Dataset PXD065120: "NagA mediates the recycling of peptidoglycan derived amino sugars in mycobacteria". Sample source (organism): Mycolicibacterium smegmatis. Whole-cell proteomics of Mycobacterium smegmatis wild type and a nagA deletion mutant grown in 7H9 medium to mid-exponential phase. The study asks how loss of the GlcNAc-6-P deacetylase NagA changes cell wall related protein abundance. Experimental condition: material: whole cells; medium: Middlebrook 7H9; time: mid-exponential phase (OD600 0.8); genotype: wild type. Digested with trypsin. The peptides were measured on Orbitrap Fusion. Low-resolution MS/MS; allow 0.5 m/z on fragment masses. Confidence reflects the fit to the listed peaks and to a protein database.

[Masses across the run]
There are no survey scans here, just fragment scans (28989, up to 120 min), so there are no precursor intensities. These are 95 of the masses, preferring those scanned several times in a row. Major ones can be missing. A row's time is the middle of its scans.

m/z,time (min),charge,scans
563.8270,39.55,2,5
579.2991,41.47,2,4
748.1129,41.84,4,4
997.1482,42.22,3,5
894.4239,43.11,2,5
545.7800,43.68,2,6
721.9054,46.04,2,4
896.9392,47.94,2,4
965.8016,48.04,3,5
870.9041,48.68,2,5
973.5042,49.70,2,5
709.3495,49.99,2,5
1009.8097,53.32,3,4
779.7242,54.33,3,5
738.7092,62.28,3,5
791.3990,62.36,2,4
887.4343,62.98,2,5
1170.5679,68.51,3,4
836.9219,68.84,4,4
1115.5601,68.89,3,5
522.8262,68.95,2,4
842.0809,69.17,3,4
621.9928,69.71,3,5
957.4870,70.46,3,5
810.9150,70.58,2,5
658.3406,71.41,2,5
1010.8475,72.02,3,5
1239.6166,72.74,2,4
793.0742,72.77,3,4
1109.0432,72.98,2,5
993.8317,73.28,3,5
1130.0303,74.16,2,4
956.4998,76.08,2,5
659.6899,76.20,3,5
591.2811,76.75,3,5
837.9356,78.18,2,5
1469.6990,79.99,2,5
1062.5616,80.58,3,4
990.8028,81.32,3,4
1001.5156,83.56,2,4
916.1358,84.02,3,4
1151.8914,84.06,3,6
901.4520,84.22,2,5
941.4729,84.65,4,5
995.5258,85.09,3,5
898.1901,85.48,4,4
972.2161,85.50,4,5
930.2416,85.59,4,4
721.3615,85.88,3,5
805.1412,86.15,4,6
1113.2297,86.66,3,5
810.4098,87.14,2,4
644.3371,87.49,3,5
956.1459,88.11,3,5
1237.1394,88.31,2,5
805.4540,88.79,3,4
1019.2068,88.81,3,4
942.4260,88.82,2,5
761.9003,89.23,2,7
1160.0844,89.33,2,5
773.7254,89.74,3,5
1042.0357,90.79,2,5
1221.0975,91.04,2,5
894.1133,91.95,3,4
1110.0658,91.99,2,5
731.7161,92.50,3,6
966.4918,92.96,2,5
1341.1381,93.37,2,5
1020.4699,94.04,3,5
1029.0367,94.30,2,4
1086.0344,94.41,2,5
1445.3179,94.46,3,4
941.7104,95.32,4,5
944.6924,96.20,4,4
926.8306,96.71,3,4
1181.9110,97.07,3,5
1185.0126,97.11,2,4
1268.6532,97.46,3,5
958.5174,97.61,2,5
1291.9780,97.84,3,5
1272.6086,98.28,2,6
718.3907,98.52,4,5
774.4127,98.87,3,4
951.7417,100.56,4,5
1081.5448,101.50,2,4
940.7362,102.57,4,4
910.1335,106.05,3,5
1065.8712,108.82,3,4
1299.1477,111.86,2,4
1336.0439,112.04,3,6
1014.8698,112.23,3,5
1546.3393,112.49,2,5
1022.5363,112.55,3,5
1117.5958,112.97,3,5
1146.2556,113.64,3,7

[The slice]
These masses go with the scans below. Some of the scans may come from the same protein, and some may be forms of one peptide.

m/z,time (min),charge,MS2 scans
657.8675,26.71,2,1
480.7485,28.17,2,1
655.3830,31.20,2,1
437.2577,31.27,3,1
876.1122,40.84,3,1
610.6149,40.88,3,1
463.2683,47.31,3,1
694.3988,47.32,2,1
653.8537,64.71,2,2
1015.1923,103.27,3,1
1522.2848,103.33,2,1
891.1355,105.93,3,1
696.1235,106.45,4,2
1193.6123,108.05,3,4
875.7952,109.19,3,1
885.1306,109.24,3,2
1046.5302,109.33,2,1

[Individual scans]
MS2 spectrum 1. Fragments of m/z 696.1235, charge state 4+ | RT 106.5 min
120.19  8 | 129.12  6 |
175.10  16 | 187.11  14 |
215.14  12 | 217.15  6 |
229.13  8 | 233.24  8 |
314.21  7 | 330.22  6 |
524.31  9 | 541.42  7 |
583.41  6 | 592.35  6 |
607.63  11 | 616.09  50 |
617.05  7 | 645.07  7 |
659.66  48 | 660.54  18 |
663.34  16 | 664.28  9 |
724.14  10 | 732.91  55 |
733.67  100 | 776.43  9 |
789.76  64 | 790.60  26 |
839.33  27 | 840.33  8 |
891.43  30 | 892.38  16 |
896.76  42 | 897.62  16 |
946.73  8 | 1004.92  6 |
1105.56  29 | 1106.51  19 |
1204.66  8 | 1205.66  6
Assignment: KSDFGGALDVDVIFSPFFNALPIRR (0.99)
Protein: Glycolipid-binding domain-containing protein (MSMEI_6164, I7FUL5)
Annotated peaks: immonium F = 120.19; y(1) = 175.10; y(4)-NH3 = 524.31; y(4) = 541.42; b(6) = 592.35; y(10)^2 = 616.09; b(13)^2 = 659.66; b(7) = 663.34; b(7)+i = 664.28; y(12)-H2O^2 or b(14)-H2O^2 = 724.14; y(12)^2 or b(14)^2 = 732.91; b(8) or b(15)^2 = 776.43; y(13)^2 = 789.76; y(14)^2 = 839.33; b(9) = 891.43; b(9)+i = 892.38; y(15)^2 = 896.76; b(11) = 1105.56; b(11)+i = 1106.51; b(12) = 1204.66; b(12)+i = 1205.66

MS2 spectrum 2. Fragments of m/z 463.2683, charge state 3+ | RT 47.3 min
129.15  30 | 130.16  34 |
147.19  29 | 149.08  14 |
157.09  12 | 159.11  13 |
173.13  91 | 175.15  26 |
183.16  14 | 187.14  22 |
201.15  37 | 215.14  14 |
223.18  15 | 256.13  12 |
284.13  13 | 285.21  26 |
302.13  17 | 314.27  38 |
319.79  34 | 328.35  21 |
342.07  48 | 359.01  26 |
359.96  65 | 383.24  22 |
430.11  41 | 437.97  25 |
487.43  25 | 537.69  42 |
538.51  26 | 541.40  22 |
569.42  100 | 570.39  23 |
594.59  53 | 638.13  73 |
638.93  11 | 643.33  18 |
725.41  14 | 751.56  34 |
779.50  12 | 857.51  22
Assignment: LSLTVTLAERER (0.99)
Protein: Glycolipid-binding domain-containing protein (MSMEI_6164, I7FUL5)
Annotated peaks: y(1)-H2O = 157.09; a(2) = 173.13; y(1) = 175.15; b(2)-H2O = 183.16; b(2) = 201.15; b(3) = 314.27; y(9)^3 = 359.01; y(7)^2 = 437.97; y(8)^2 = 487.43; y(9)^2 = 537.69; y(10)^2 = 594.59; y(11)^2 = 638.13; y(5)-NH3 = 643.33; y(7)-NH3 = 857.51

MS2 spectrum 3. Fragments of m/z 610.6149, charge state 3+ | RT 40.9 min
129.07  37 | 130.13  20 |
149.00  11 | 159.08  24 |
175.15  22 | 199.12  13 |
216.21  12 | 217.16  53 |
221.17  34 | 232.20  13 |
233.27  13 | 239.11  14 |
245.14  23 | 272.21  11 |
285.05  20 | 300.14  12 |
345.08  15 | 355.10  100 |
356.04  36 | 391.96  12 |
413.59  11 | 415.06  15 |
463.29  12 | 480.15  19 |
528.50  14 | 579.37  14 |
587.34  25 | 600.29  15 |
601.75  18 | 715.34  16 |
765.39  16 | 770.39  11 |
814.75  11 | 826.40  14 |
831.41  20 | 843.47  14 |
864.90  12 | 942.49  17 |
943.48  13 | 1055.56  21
Assignment: DEESQWLVQDHSQTK (0.99)
Protein: Glycolipid-binding domain-containing protein (MSMEI_6164, I7FUL5)
Annotated peaks: y(1)-H2O = 129.07; immonium W = 159.08; a(2) = 217.16; y(4)^2 = 232.20; b(2) = 245.14; y(4) = 463.29; y(9)^2 = 528.50; y(5) = 600.29; y(6) = 715.34; y(7)-NH3 = 826.40; y(7) = 843.47; y(8) = 942.49; y(9) = 1055.56

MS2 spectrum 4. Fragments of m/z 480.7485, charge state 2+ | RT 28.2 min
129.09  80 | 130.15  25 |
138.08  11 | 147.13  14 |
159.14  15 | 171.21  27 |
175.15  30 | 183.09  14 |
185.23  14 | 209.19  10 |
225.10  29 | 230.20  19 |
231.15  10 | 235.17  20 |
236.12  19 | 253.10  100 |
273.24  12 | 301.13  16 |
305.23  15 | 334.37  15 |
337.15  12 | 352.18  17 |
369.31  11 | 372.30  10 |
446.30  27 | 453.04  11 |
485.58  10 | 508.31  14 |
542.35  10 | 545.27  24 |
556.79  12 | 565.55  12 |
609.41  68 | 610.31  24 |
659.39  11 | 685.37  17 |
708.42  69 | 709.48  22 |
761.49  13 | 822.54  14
Assignment: DHVTSVFR (0.99)
Protein: SnoaL-like domain-containing protein (MSMEG_0683, A0QQA3)
Annotated peaks: y(1) = 175.15; a(2) = 225.10; b(2)-H2O = 235.17; b(2) = 253.10; y(5)^2 or y(2)-NH3 = 305.23; b(3) = 352.18; y(4) = 508.31; y(5) = 609.41; y(5)+i = 610.31; y(6) = 708.42; y(6)+i = 709.48

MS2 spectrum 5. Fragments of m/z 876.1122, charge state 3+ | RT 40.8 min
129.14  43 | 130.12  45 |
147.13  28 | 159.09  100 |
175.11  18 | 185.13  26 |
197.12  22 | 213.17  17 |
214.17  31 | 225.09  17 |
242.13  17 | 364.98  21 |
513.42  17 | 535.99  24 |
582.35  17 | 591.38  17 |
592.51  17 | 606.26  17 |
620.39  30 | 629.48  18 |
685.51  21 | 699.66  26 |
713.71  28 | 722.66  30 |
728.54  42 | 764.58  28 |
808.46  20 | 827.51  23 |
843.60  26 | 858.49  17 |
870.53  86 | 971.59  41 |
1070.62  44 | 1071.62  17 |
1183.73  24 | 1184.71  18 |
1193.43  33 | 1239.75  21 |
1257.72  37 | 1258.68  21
Assignment: QLSIARDEESQWLVQDHSQTKK (0.90)
Protein: Glycolipid-binding domain-containing protein (MSMEI_6164, I7FUL5)
Annotated peaks: y(1)-H2O = 129.14; y(1) = 147.13; immonium W = 159.09; a(2) = 214.17; b(2) = 242.13; y(6)^2 = 364.98; b(5) = 513.42; y(9)^2 = 535.99; y(5) = 591.38; y(10)^2 = 592.51; b(11)-H2O^2 = 620.39; b(11)^2 = 629.48; y(11)^2 = 685.51; b(12)^2 = 722.66; y(6) = 728.54; b(21)^3 or y(21)-H2O^3 = 827.51; y(7) = 843.60; prec-H2O^3 = 870.53; y(8) = 971.59; y(9) = 1070.62; y(9)+i = 1071.62; y(10) = 1183.73; y(10)+i = 1184.71; y(20)^2 = 1193.43; b(11)-H2O = 1239.75; b(11) = 1257.72; b(11)+i = 1258.68

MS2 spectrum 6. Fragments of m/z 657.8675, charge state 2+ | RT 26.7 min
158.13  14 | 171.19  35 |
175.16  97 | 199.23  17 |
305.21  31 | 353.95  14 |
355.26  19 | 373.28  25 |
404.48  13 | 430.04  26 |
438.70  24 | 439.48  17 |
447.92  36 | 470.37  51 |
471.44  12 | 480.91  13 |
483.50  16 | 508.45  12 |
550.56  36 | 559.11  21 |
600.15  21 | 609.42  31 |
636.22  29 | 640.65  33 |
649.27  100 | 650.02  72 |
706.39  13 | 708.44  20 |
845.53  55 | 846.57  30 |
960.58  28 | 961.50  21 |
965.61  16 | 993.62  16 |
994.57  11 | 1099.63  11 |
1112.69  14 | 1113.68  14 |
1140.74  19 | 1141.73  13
Compared with scan 4, this peptide measures about 354.24 Da heavier. The peaks in common include scan 4's y(1), y(4), y(5) and y(6). Moved by the same mass: that scan's b(3) to 706.39 (b(6) here).
Assignment: VVRDHVTSVFR (0.99)
Protein: SnoaL-like domain-containing protein (MSMEG_0683, A0QQA3)
Annotated peaks: y(1)-NH3 = 158.13; a(2) = 171.19; y(1) = 175.16; b(2) = 199.23; y(5)^2 or y(2)-NH3 = 305.21; b(6)^2 = 353.95; b(3) = 355.26; b(7)^2 = 404.48; b(8)^2 = 447.92; b(4) = 470.37; b(4)+i = 471.44; y(8)^2 = 480.91; y(4) = 508.45; y(9)^2 = 559.11; y(5) = 609.42; prec-H2O^2 = 649.27; b(6) = 706.39; y(6) = 708.44; y(7) = 845.53; y(7)+i = 846.57; y(8) = 960.58; y(8)+i = 961.50; a(9) = 965.61; b(9) = 993.62; b(9)+i = 994.57; y(9)-NH3 = 1099.63; a(10) = 1112.69; b(10) = 1140.74; b(10)+i = 1141.73

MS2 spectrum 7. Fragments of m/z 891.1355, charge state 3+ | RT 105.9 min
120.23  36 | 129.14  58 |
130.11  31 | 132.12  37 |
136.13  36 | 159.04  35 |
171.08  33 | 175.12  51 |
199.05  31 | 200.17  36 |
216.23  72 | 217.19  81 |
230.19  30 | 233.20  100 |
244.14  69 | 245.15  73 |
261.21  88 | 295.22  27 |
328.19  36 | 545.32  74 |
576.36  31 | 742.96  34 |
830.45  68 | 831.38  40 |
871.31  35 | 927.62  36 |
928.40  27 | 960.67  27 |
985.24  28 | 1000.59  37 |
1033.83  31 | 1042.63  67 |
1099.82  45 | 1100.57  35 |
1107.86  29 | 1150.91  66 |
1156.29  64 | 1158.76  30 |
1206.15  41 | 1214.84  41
Assignment: IFTPFFTTKPFGEGTGLGLDLAWR (0.90)
Protein: histidine kinase (MSMEG_1515, A0QSK9)
Annotated peaks: immonium F = 120.23; immonium W = 159.04; y(1) = 175.12; b(4)^2 = 230.19; a(2) = 233.20; b(2) = 261.21; y(4) = 545.32; y(7) = 830.45; y(7)+i = 831.38; y(9) = 1000.59; y(19)^2 = 1033.83; b(22)^2 = 1156.29; y(11) = 1158.76; y(22)^2 = 1206.15

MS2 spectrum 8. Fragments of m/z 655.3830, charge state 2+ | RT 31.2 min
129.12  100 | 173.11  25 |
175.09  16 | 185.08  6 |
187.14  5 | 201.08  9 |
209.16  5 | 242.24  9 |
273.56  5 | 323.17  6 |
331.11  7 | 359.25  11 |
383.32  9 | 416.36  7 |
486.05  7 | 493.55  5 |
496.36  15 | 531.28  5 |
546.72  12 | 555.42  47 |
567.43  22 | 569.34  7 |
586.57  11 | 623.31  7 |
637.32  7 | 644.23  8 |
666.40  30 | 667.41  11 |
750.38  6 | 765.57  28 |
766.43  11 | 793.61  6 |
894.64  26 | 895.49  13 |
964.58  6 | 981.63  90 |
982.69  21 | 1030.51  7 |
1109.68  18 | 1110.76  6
Assignment: SLKSEVVAHALR (0.99)
Protein: Tyrosine-protein kinase PtkA (MSMEG_4308, A0R097)
Annotated peaks: a(2) = 173.11; y(1) = 175.09; b(2) = 201.08; y(3) = 359.25; y(7)^2 = 383.32; b(4) = 416.36; y(4) = 496.36; y(10)^2 = 555.42; y(5) = 567.43; b(6) = 644.23; y(6) = 666.40; y(6)+i = 667.41; y(7) = 765.57; y(7)+i = 766.43; y(8) = 894.64; y(8)+i = 895.49; y(9)-NH3 = 964.58; y(9) = 981.63; y(9)+i = 982.69; y(10) = 1109.68; y(10)+i = 1110.76

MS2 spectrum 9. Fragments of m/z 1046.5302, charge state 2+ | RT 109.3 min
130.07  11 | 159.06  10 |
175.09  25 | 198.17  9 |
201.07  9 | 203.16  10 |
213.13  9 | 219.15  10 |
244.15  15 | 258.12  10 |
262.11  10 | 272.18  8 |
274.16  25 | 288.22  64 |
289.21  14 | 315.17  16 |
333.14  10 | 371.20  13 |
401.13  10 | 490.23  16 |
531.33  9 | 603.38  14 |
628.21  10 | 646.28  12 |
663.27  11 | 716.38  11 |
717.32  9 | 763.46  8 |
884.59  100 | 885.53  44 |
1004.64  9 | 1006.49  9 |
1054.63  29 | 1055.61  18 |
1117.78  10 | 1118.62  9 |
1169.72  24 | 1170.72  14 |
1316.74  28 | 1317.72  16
Assignment: GWAM[Oxidation]NSLFDGIPALLSDLR (0.99)
Protein: Tyrosine-protein kinase PtkA (MSMEG_4308, A0R097)
Annotated peaks: immonium W = 159.06; y(1) = 175.09; b(2) = 244.15; y(2) = 288.22; b(3) = 315.17; y(4) = 490.23; y(5) = 603.38; b(6)-NH3 = 646.28; b(6) = 663.27; y(6) = 716.38; y(8) = 884.59; y(8)+i = 885.53; y(10) = 1054.63; y(10)+i = 1055.61; y(11) = 1169.72; y(11)+i = 1170.72; y(12) = 1316.74; y(12)+i = 1317.72

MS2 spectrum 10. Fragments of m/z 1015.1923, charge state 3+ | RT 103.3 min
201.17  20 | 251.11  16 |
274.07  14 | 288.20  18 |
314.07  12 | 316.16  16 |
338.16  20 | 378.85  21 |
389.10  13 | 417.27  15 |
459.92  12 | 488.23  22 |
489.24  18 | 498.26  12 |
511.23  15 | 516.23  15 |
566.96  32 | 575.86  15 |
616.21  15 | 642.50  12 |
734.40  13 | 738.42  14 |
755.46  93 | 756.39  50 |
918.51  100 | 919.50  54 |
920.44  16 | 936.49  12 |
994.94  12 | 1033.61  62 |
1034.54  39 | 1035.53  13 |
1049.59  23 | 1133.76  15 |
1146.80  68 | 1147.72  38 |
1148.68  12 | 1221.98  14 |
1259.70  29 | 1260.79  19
Assignment: LHSPVAETTITVDSEGFILDYPGLAERI (0.99)
Protein: Glycolipid-binding domain-containing protein (MSMEI_6164, I7FUL5)
Annotated peaks: b(2) = 251.11; y(2) = 288.20; b(3) = 338.16; y(3) = 417.27; y(8)^2 or b(9)-H2O^2 = 459.92; y(4) = 488.23; b(5)-H2O or b(10)-H2O^2 = 516.23; b(11)^2 = 575.86; b(7) = 734.40; y(7)-NH3 = 738.42; y(7) = 755.46; y(7)+i = 756.39; y(8) = 918.51; y(8)+i = 919.50; b(9) = 936.49; y(9) = 1033.61; y(9)+i = 1034.54; b(10) = 1049.59; y(10) or y(21)-H2O^2 = 1146.80; b(23)^2 = 1221.98; y(11) = 1259.70; y(11)+i = 1260.79

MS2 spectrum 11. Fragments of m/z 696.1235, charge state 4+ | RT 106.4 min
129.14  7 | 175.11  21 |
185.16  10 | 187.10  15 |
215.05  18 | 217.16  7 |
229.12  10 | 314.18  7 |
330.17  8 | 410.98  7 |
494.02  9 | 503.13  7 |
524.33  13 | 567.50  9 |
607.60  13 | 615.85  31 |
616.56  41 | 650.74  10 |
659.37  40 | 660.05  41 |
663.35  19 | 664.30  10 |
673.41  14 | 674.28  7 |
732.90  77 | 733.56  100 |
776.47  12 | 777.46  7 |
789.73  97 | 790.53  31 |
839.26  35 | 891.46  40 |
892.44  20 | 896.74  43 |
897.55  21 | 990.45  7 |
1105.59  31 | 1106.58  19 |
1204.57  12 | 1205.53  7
Same precursor as scan 1 and at about the same time. Shared peaks include scan 1's b(11), b(12), b(13)^2, y(1), y(10)^2, y(13)^2, y(14)^2 and y(15)^2.
Assignment: KSDFGGALDVDVIFSPFFNALPIRR (0.99)
Protein: Glycolipid-binding domain-containing protein (MSMEI_6164, I7FUL5)
Annotated peaks: y(1) = 175.11; y(8)^2 = 494.02; y(4)-NH3 = 524.33; y(9)^2 = 567.50; y(10)^2 = 615.85; b(13)^2 = 659.37; b(7) = 663.35; b(7)+i = 664.30; y(12)^2 or b(14)^2 = 732.90; b(8) = 776.47; b(8)+i = 777.46; y(13)^2 = 789.73; y(14)^2 = 839.26; b(9) = 891.46; b(9)+i = 892.44; y(15)^2 = 896.74; b(10) = 990.45; b(11) = 1105.59; b(11)+i = 1106.58; b(12) = 1204.57; b(12)+i = 1205.53

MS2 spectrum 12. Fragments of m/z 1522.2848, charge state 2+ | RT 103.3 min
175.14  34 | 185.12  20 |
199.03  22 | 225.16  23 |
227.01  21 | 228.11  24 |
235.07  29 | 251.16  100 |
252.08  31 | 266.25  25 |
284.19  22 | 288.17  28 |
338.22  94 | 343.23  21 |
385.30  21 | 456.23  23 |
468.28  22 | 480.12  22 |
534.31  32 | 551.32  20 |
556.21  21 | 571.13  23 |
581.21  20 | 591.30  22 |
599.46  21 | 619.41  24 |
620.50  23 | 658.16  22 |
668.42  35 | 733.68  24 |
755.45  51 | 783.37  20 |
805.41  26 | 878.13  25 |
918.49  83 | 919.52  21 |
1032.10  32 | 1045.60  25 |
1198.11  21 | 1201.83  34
Same neutral mass as scan 10, in a different charge state and at about the same time. Recurring here: scan 10's b(2), b(3), y(2), y(7) and y(8).
Assignment: LHSPVAETTITVDSEGFILDYPGLAERI (0.90)
Protein: Glycolipid-binding domain-containing protein (MSMEI_6164, I7FUL5)
Annotated peaks: b(2) = 251.16; y(2) = 288.17; b(3) = 338.22; b(5) = 534.31; y(7) = 755.45; y(8) = 918.49; y(8)+i = 919.52; y(19)-H2O^2 = 1045.60

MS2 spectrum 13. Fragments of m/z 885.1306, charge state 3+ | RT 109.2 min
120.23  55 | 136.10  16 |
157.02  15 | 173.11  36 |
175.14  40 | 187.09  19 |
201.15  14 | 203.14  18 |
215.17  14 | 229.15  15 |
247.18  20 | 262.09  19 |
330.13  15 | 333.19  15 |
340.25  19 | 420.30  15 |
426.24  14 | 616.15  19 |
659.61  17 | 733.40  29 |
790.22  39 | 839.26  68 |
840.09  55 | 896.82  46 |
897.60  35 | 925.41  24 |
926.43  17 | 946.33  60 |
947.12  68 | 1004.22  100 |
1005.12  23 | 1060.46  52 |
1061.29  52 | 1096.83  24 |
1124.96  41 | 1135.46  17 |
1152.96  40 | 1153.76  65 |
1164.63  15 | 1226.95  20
Against scan 1, the neutral mass is about 128.09 Da lighter. Recurring here: scan 1's y(1), y(10)^2, y(14)^2 and y(15)^2.
Assignment: SDFGGALDVDVIFSPFFNALPIRR (0.90)
Protein: Glycolipid-binding domain-containing protein (MSMEI_6164, I7FUL5)
Annotated peaks: immonium F = 120.23; y(1)-H2O = 157.02; y(1) = 175.14; b(2) = 203.14; y(7)^2 = 420.30; y(3)-H2O = 426.24; y(10)^2 = 616.15; y(11)^2 = 659.61; y(12)^2 = 733.40; y(14)^2 = 839.26; y(15)^2 = 896.82; y(16)^2 = 946.33; y(18)^2 = 1060.46; b(21)-H2O^2 = 1096.83; y(21)^2 = 1152.96

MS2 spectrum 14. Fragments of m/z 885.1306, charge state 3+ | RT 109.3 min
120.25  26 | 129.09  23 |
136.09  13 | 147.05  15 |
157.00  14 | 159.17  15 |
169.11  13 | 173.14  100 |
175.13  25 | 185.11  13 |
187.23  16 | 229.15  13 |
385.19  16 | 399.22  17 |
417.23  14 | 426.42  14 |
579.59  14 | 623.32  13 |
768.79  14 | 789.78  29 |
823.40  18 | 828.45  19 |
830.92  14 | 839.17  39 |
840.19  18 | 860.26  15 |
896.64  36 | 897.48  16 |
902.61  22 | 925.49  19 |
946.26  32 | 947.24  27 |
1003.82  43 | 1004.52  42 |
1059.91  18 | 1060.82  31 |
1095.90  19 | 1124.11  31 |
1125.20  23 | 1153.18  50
The same precursor as scan 13 and at about the same time. Recurring here: scan 13's y(1), y(14)^2, y(15)^2 and y(16)^2.
Assignment: SDFGGALDVDVIFSPFFNALPIRR (0.90)
Protein: Glycolipid-binding domain-containing protein (MSMEI_6164, I7FUL5)
Annotated peaks: immonium F = 120.25; y(1) = 175.13; b(2)-H2O = 185.11; y(3)-H2O = 426.42; y(21)^3 = 768.79; y(13)^2 = 789.78; y(14)^2 = 839.17; y(15)^2 = 896.64; y(16)^2 = 946.26; y(17)^2 = 1003.82; y(18)^2 = 1059.91; y(19)^2 = 1095.90; y(20)^2 = 1124.11

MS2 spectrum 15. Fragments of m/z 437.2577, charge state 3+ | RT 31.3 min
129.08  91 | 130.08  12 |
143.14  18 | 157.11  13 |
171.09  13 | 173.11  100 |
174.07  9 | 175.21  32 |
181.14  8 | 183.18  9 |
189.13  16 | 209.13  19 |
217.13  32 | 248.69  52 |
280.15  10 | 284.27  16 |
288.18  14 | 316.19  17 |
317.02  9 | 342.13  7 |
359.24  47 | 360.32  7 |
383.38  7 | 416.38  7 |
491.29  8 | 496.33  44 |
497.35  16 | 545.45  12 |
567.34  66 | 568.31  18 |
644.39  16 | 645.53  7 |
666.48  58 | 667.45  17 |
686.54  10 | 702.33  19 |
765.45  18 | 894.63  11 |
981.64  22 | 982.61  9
The same neutral mass as scan 8, in a different charge state and at about the same time. Shared peaks include scan 8's y(3), y(4), y(5), y(6), y(7), y(7)^2, y(8) and y(9).
Assignment: SLKSEVVAHALR (0.99)
Protein: Tyrosine-protein kinase PtkA (MSMEG_4308, A0R097)
Annotated peaks: y(1)-H2O = 157.11; a(2) = 173.11; y(1) = 175.21; b(2)-H2O = 183.18; y(4)^2 = 248.69; y(5)^2 = 284.27; y(2) = 288.18; y(3) = 359.24; y(3)+i = 360.32; y(7)^2 = 383.38; b(4) = 416.38; y(9)^2 = 491.29; y(4) = 496.33; y(4)+i = 497.35; b(5) = 545.45; y(5) = 567.34; b(6) = 644.39; b(6)+i = 645.53; y(6) = 666.48; y(6)+i = 667.45; y(7) = 765.45; y(8) = 894.63; y(9) = 981.64; y(9)+i = 982.61

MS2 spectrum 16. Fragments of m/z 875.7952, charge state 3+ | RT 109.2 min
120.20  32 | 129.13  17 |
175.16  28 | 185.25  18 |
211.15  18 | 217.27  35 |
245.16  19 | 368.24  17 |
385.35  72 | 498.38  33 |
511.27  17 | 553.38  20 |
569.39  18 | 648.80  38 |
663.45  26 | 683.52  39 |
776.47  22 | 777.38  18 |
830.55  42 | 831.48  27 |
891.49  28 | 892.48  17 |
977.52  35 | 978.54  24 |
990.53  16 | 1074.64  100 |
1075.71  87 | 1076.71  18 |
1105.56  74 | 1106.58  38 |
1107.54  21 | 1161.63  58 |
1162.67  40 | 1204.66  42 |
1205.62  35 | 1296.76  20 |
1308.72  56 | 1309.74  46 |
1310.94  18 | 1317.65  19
Compared with scan 1, this peptide measures about 156.10 Da lighter. The peaks in common include scan 1's b(7), b(9), b(11), b(12) and y(1). Moved by the same mass: that scan's y(4) to 385.35 (y(3) here).
Assignment: KSDFGGALDVDVIFSPFFNALPIR (0.99)
Protein: Glycolipid-binding domain-containing protein (MSMEI_6164, I7FUL5)
Annotated peaks: immonium F = 120.20; y(1) = 175.16; y(3)-NH3 = 368.24; y(3) = 385.35; y(4) = 498.38; b(11)^2 = 553.38; y(5) = 569.39; b(7) = 663.45; y(6) = 683.52; b(8) or b(15)^2 = 776.47; y(7) = 830.55; y(7)+i = 831.48; b(9) = 891.49; b(9)+i = 892.48; y(8) = 977.52; y(8)+i = 978.54; b(10) = 990.53; y(9) = 1074.64; b(11) = 1105.56; b(11)+i = 1106.58; y(10) = 1161.63; y(10)+i = 1162.67; b(12) = 1204.66; b(12)+i = 1205.62; y(11) = 1308.72; y(11)+i = 1309.74; b(13) = 1317.65

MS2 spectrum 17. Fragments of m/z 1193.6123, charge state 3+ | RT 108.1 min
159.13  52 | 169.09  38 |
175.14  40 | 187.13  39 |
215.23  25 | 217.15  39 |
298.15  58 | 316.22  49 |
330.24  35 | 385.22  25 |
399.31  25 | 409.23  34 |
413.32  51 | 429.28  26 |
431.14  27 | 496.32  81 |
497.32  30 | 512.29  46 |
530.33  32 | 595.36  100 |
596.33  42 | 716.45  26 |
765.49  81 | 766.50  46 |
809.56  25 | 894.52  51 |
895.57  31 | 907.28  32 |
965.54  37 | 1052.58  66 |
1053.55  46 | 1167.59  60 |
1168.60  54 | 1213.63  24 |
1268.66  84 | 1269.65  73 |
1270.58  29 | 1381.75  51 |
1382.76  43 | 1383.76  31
Assignment: VSELTPDTRPQLVLFDLDGTLTDSAEGIVSSFR (0.90)
Protein: Tyrosine-protein kinase PtkA (MSMEG_4308, A0R097)
Annotated peaks: a(2) = 159.13; y(1) = 175.14; b(2) = 187.13; b(4)^2 = 215.23; b(3)-H2O or y(5)^2 = 298.15; b(3) = 316.22; y(3) = 409.23; b(4) = 429.28; y(4) = 496.32; y(4)+i = 497.32; b(5)-H2O = 512.29; b(5) = 530.33; y(5) = 595.36; y(5)+i = 596.33; y(7) = 765.49; y(7)+i = 766.50; y(8) = 894.52; y(8)+i = 895.57; y(9) = 965.54; y(10) = 1052.58; y(10)+i = 1053.55; y(11) = 1167.59; y(11)+i = 1168.60; y(12) = 1268.66; y(12)+i = 1269.65; y(13) = 1381.75; y(13)+i = 1382.76

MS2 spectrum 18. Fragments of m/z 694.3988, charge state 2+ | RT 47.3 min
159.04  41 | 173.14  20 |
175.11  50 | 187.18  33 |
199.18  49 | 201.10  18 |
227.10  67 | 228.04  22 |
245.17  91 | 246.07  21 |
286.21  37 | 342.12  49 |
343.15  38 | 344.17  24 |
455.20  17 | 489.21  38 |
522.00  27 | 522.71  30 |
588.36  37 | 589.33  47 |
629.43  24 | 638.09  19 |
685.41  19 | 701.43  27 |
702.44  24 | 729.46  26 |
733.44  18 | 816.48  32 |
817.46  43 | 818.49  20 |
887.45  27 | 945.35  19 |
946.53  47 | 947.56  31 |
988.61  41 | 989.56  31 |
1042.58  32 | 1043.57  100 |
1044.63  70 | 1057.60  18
Same neutral mass as scan 2, at another charge and at about the same time. Shared peaks include scan 2's b(2), y(1) and y(11)^2.
Assignment: LSLTVTLAERER (0.90)
Protein: Glycolipid-binding domain-containing protein (MSMEI_6164, I7FUL5)
Annotated peaks: a(2) = 173.14; y(1) = 175.11; b(2) = 201.10; a(3) = 286.21; y(4) = 589.33; y(11)^2 = 638.09; prec-H2O^2 = 685.41; y(9)-NH3 = 1057.60

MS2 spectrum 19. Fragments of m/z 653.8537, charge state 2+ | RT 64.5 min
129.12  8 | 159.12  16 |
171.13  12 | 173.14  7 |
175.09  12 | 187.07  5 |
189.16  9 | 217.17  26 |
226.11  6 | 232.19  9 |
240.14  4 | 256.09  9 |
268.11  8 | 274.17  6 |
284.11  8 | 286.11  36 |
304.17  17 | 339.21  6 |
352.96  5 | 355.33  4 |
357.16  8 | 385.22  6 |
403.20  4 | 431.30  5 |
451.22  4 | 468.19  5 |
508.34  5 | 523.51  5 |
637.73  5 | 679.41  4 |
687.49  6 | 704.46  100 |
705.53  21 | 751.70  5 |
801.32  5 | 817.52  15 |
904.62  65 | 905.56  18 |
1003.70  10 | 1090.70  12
Assignment: TDSVSLPVAYVR (0.99)
Protein: Glycolipid-binding domain-containing protein (MSMEI_6164, I7FUL5)
Annotated peaks: y(1) = 175.09; a(2) = 189.16; b(2) = 217.17; y(2) = 274.17; b(3)-H2O = 286.11; b(3) = 304.17; y(6)^2 = 352.96; b(4)-H2O = 385.22; b(4) = 403.20; y(4) = 508.34; y(6)-NH3 = 687.49; y(6) = 704.46; y(6)+i = 705.53; y(7) = 817.52; y(8) = 904.62; y(8)+i = 905.56; y(9) = 1003.70; y(10) = 1090.70

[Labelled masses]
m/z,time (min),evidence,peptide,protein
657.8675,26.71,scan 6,VVRDHVTSVFR,SnoaL-like domain-containing protein (A0QQA3)
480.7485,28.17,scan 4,DHVTSVFR,SnoaL-like domain-containing protein (A0QQA3)
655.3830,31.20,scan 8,SLKSEVVAHALR,Tyrosine-protein kinase PtkA (A0R097)
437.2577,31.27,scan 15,SLKSEVVAHALR,Tyrosine-protein kinase PtkA (A0R097)
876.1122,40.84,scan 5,QLSIARDEESQWLVQDHSQTKK,Glycolipid-binding domain-containing protein (I7FUL5)
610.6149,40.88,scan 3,DEESQWLVQDHSQTK,Glycolipid-binding domain-containing protein (I7FUL5)
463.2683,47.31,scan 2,LSLTVTLAERER,Glycolipid-binding domain-containing protein (I7FUL5)
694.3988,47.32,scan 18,LSLTVTLAERER,Glycolipid-binding domain-containing protein (I7FUL5)
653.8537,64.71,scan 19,TDSVSLPVAYVR,Glycolipid-binding domain-containing protein (I7FUL5)
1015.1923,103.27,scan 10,LHSPVAETTITVDSEGFILDYPGLAERI,Glycolipid-binding domain-containing protein (I7FUL5)
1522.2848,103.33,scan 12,LHSPVAETTITVDSEGFILDYPGLAERI,Glycolipid-binding domain-containing protein (I7FUL5)
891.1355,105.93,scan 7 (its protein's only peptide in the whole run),IFTPFFTTKPFGEGTGLGLDLAWR,histidine kinase (A0QSK9) (rests on one peptide)
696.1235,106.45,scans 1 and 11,KSDFGGALDVDVIFSPFFNALPIRR,Glycolipid-binding domain-containing protein (I7FUL5)
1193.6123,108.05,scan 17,VSELTPDTRPQLVLFDLDGTLTDSAEGIVSSFR,Tyrosine-protein kinase PtkA (A0R097)
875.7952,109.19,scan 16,KSDFGGALDVDVIFSPFFNALPIR,Glycolipid-binding domain-containing protein (I7FUL5)
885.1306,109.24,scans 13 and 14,SDFGGALDVDVIFSPFFNALPIRR,Glycolipid-binding domain-containing protein (I7FUL5)
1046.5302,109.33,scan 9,GWAM[Oxidation]NSLFDGIPALLSDLR,Tyrosine-protein kinase PtkA (A0R097)

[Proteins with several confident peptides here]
- Scans 1, 2, 3, 5, 10, 11, 12, 13, 14, 16, 18 and 19: 8 peptides of Glycolipid-binding domain-containing protein (MSMEI_6164, I7FUL5). These scans cover residues 76-133, 140-151 and 173-200 of its 200 residues.
- Scans 4 and 6: 2 peptides of SnoaL-like domain-containing protein (MSMEG_0683, A0QQA3). These scans cover residues 92-102 of its 122 residues.
- Scans 8, 9, 15 and 17: 3 peptides of Tyrosine-protein kinase PtkA (MSMEG_4308, A0R097). These scans cover residues 9-41, 93-111 and 154-165 of its 230 residues.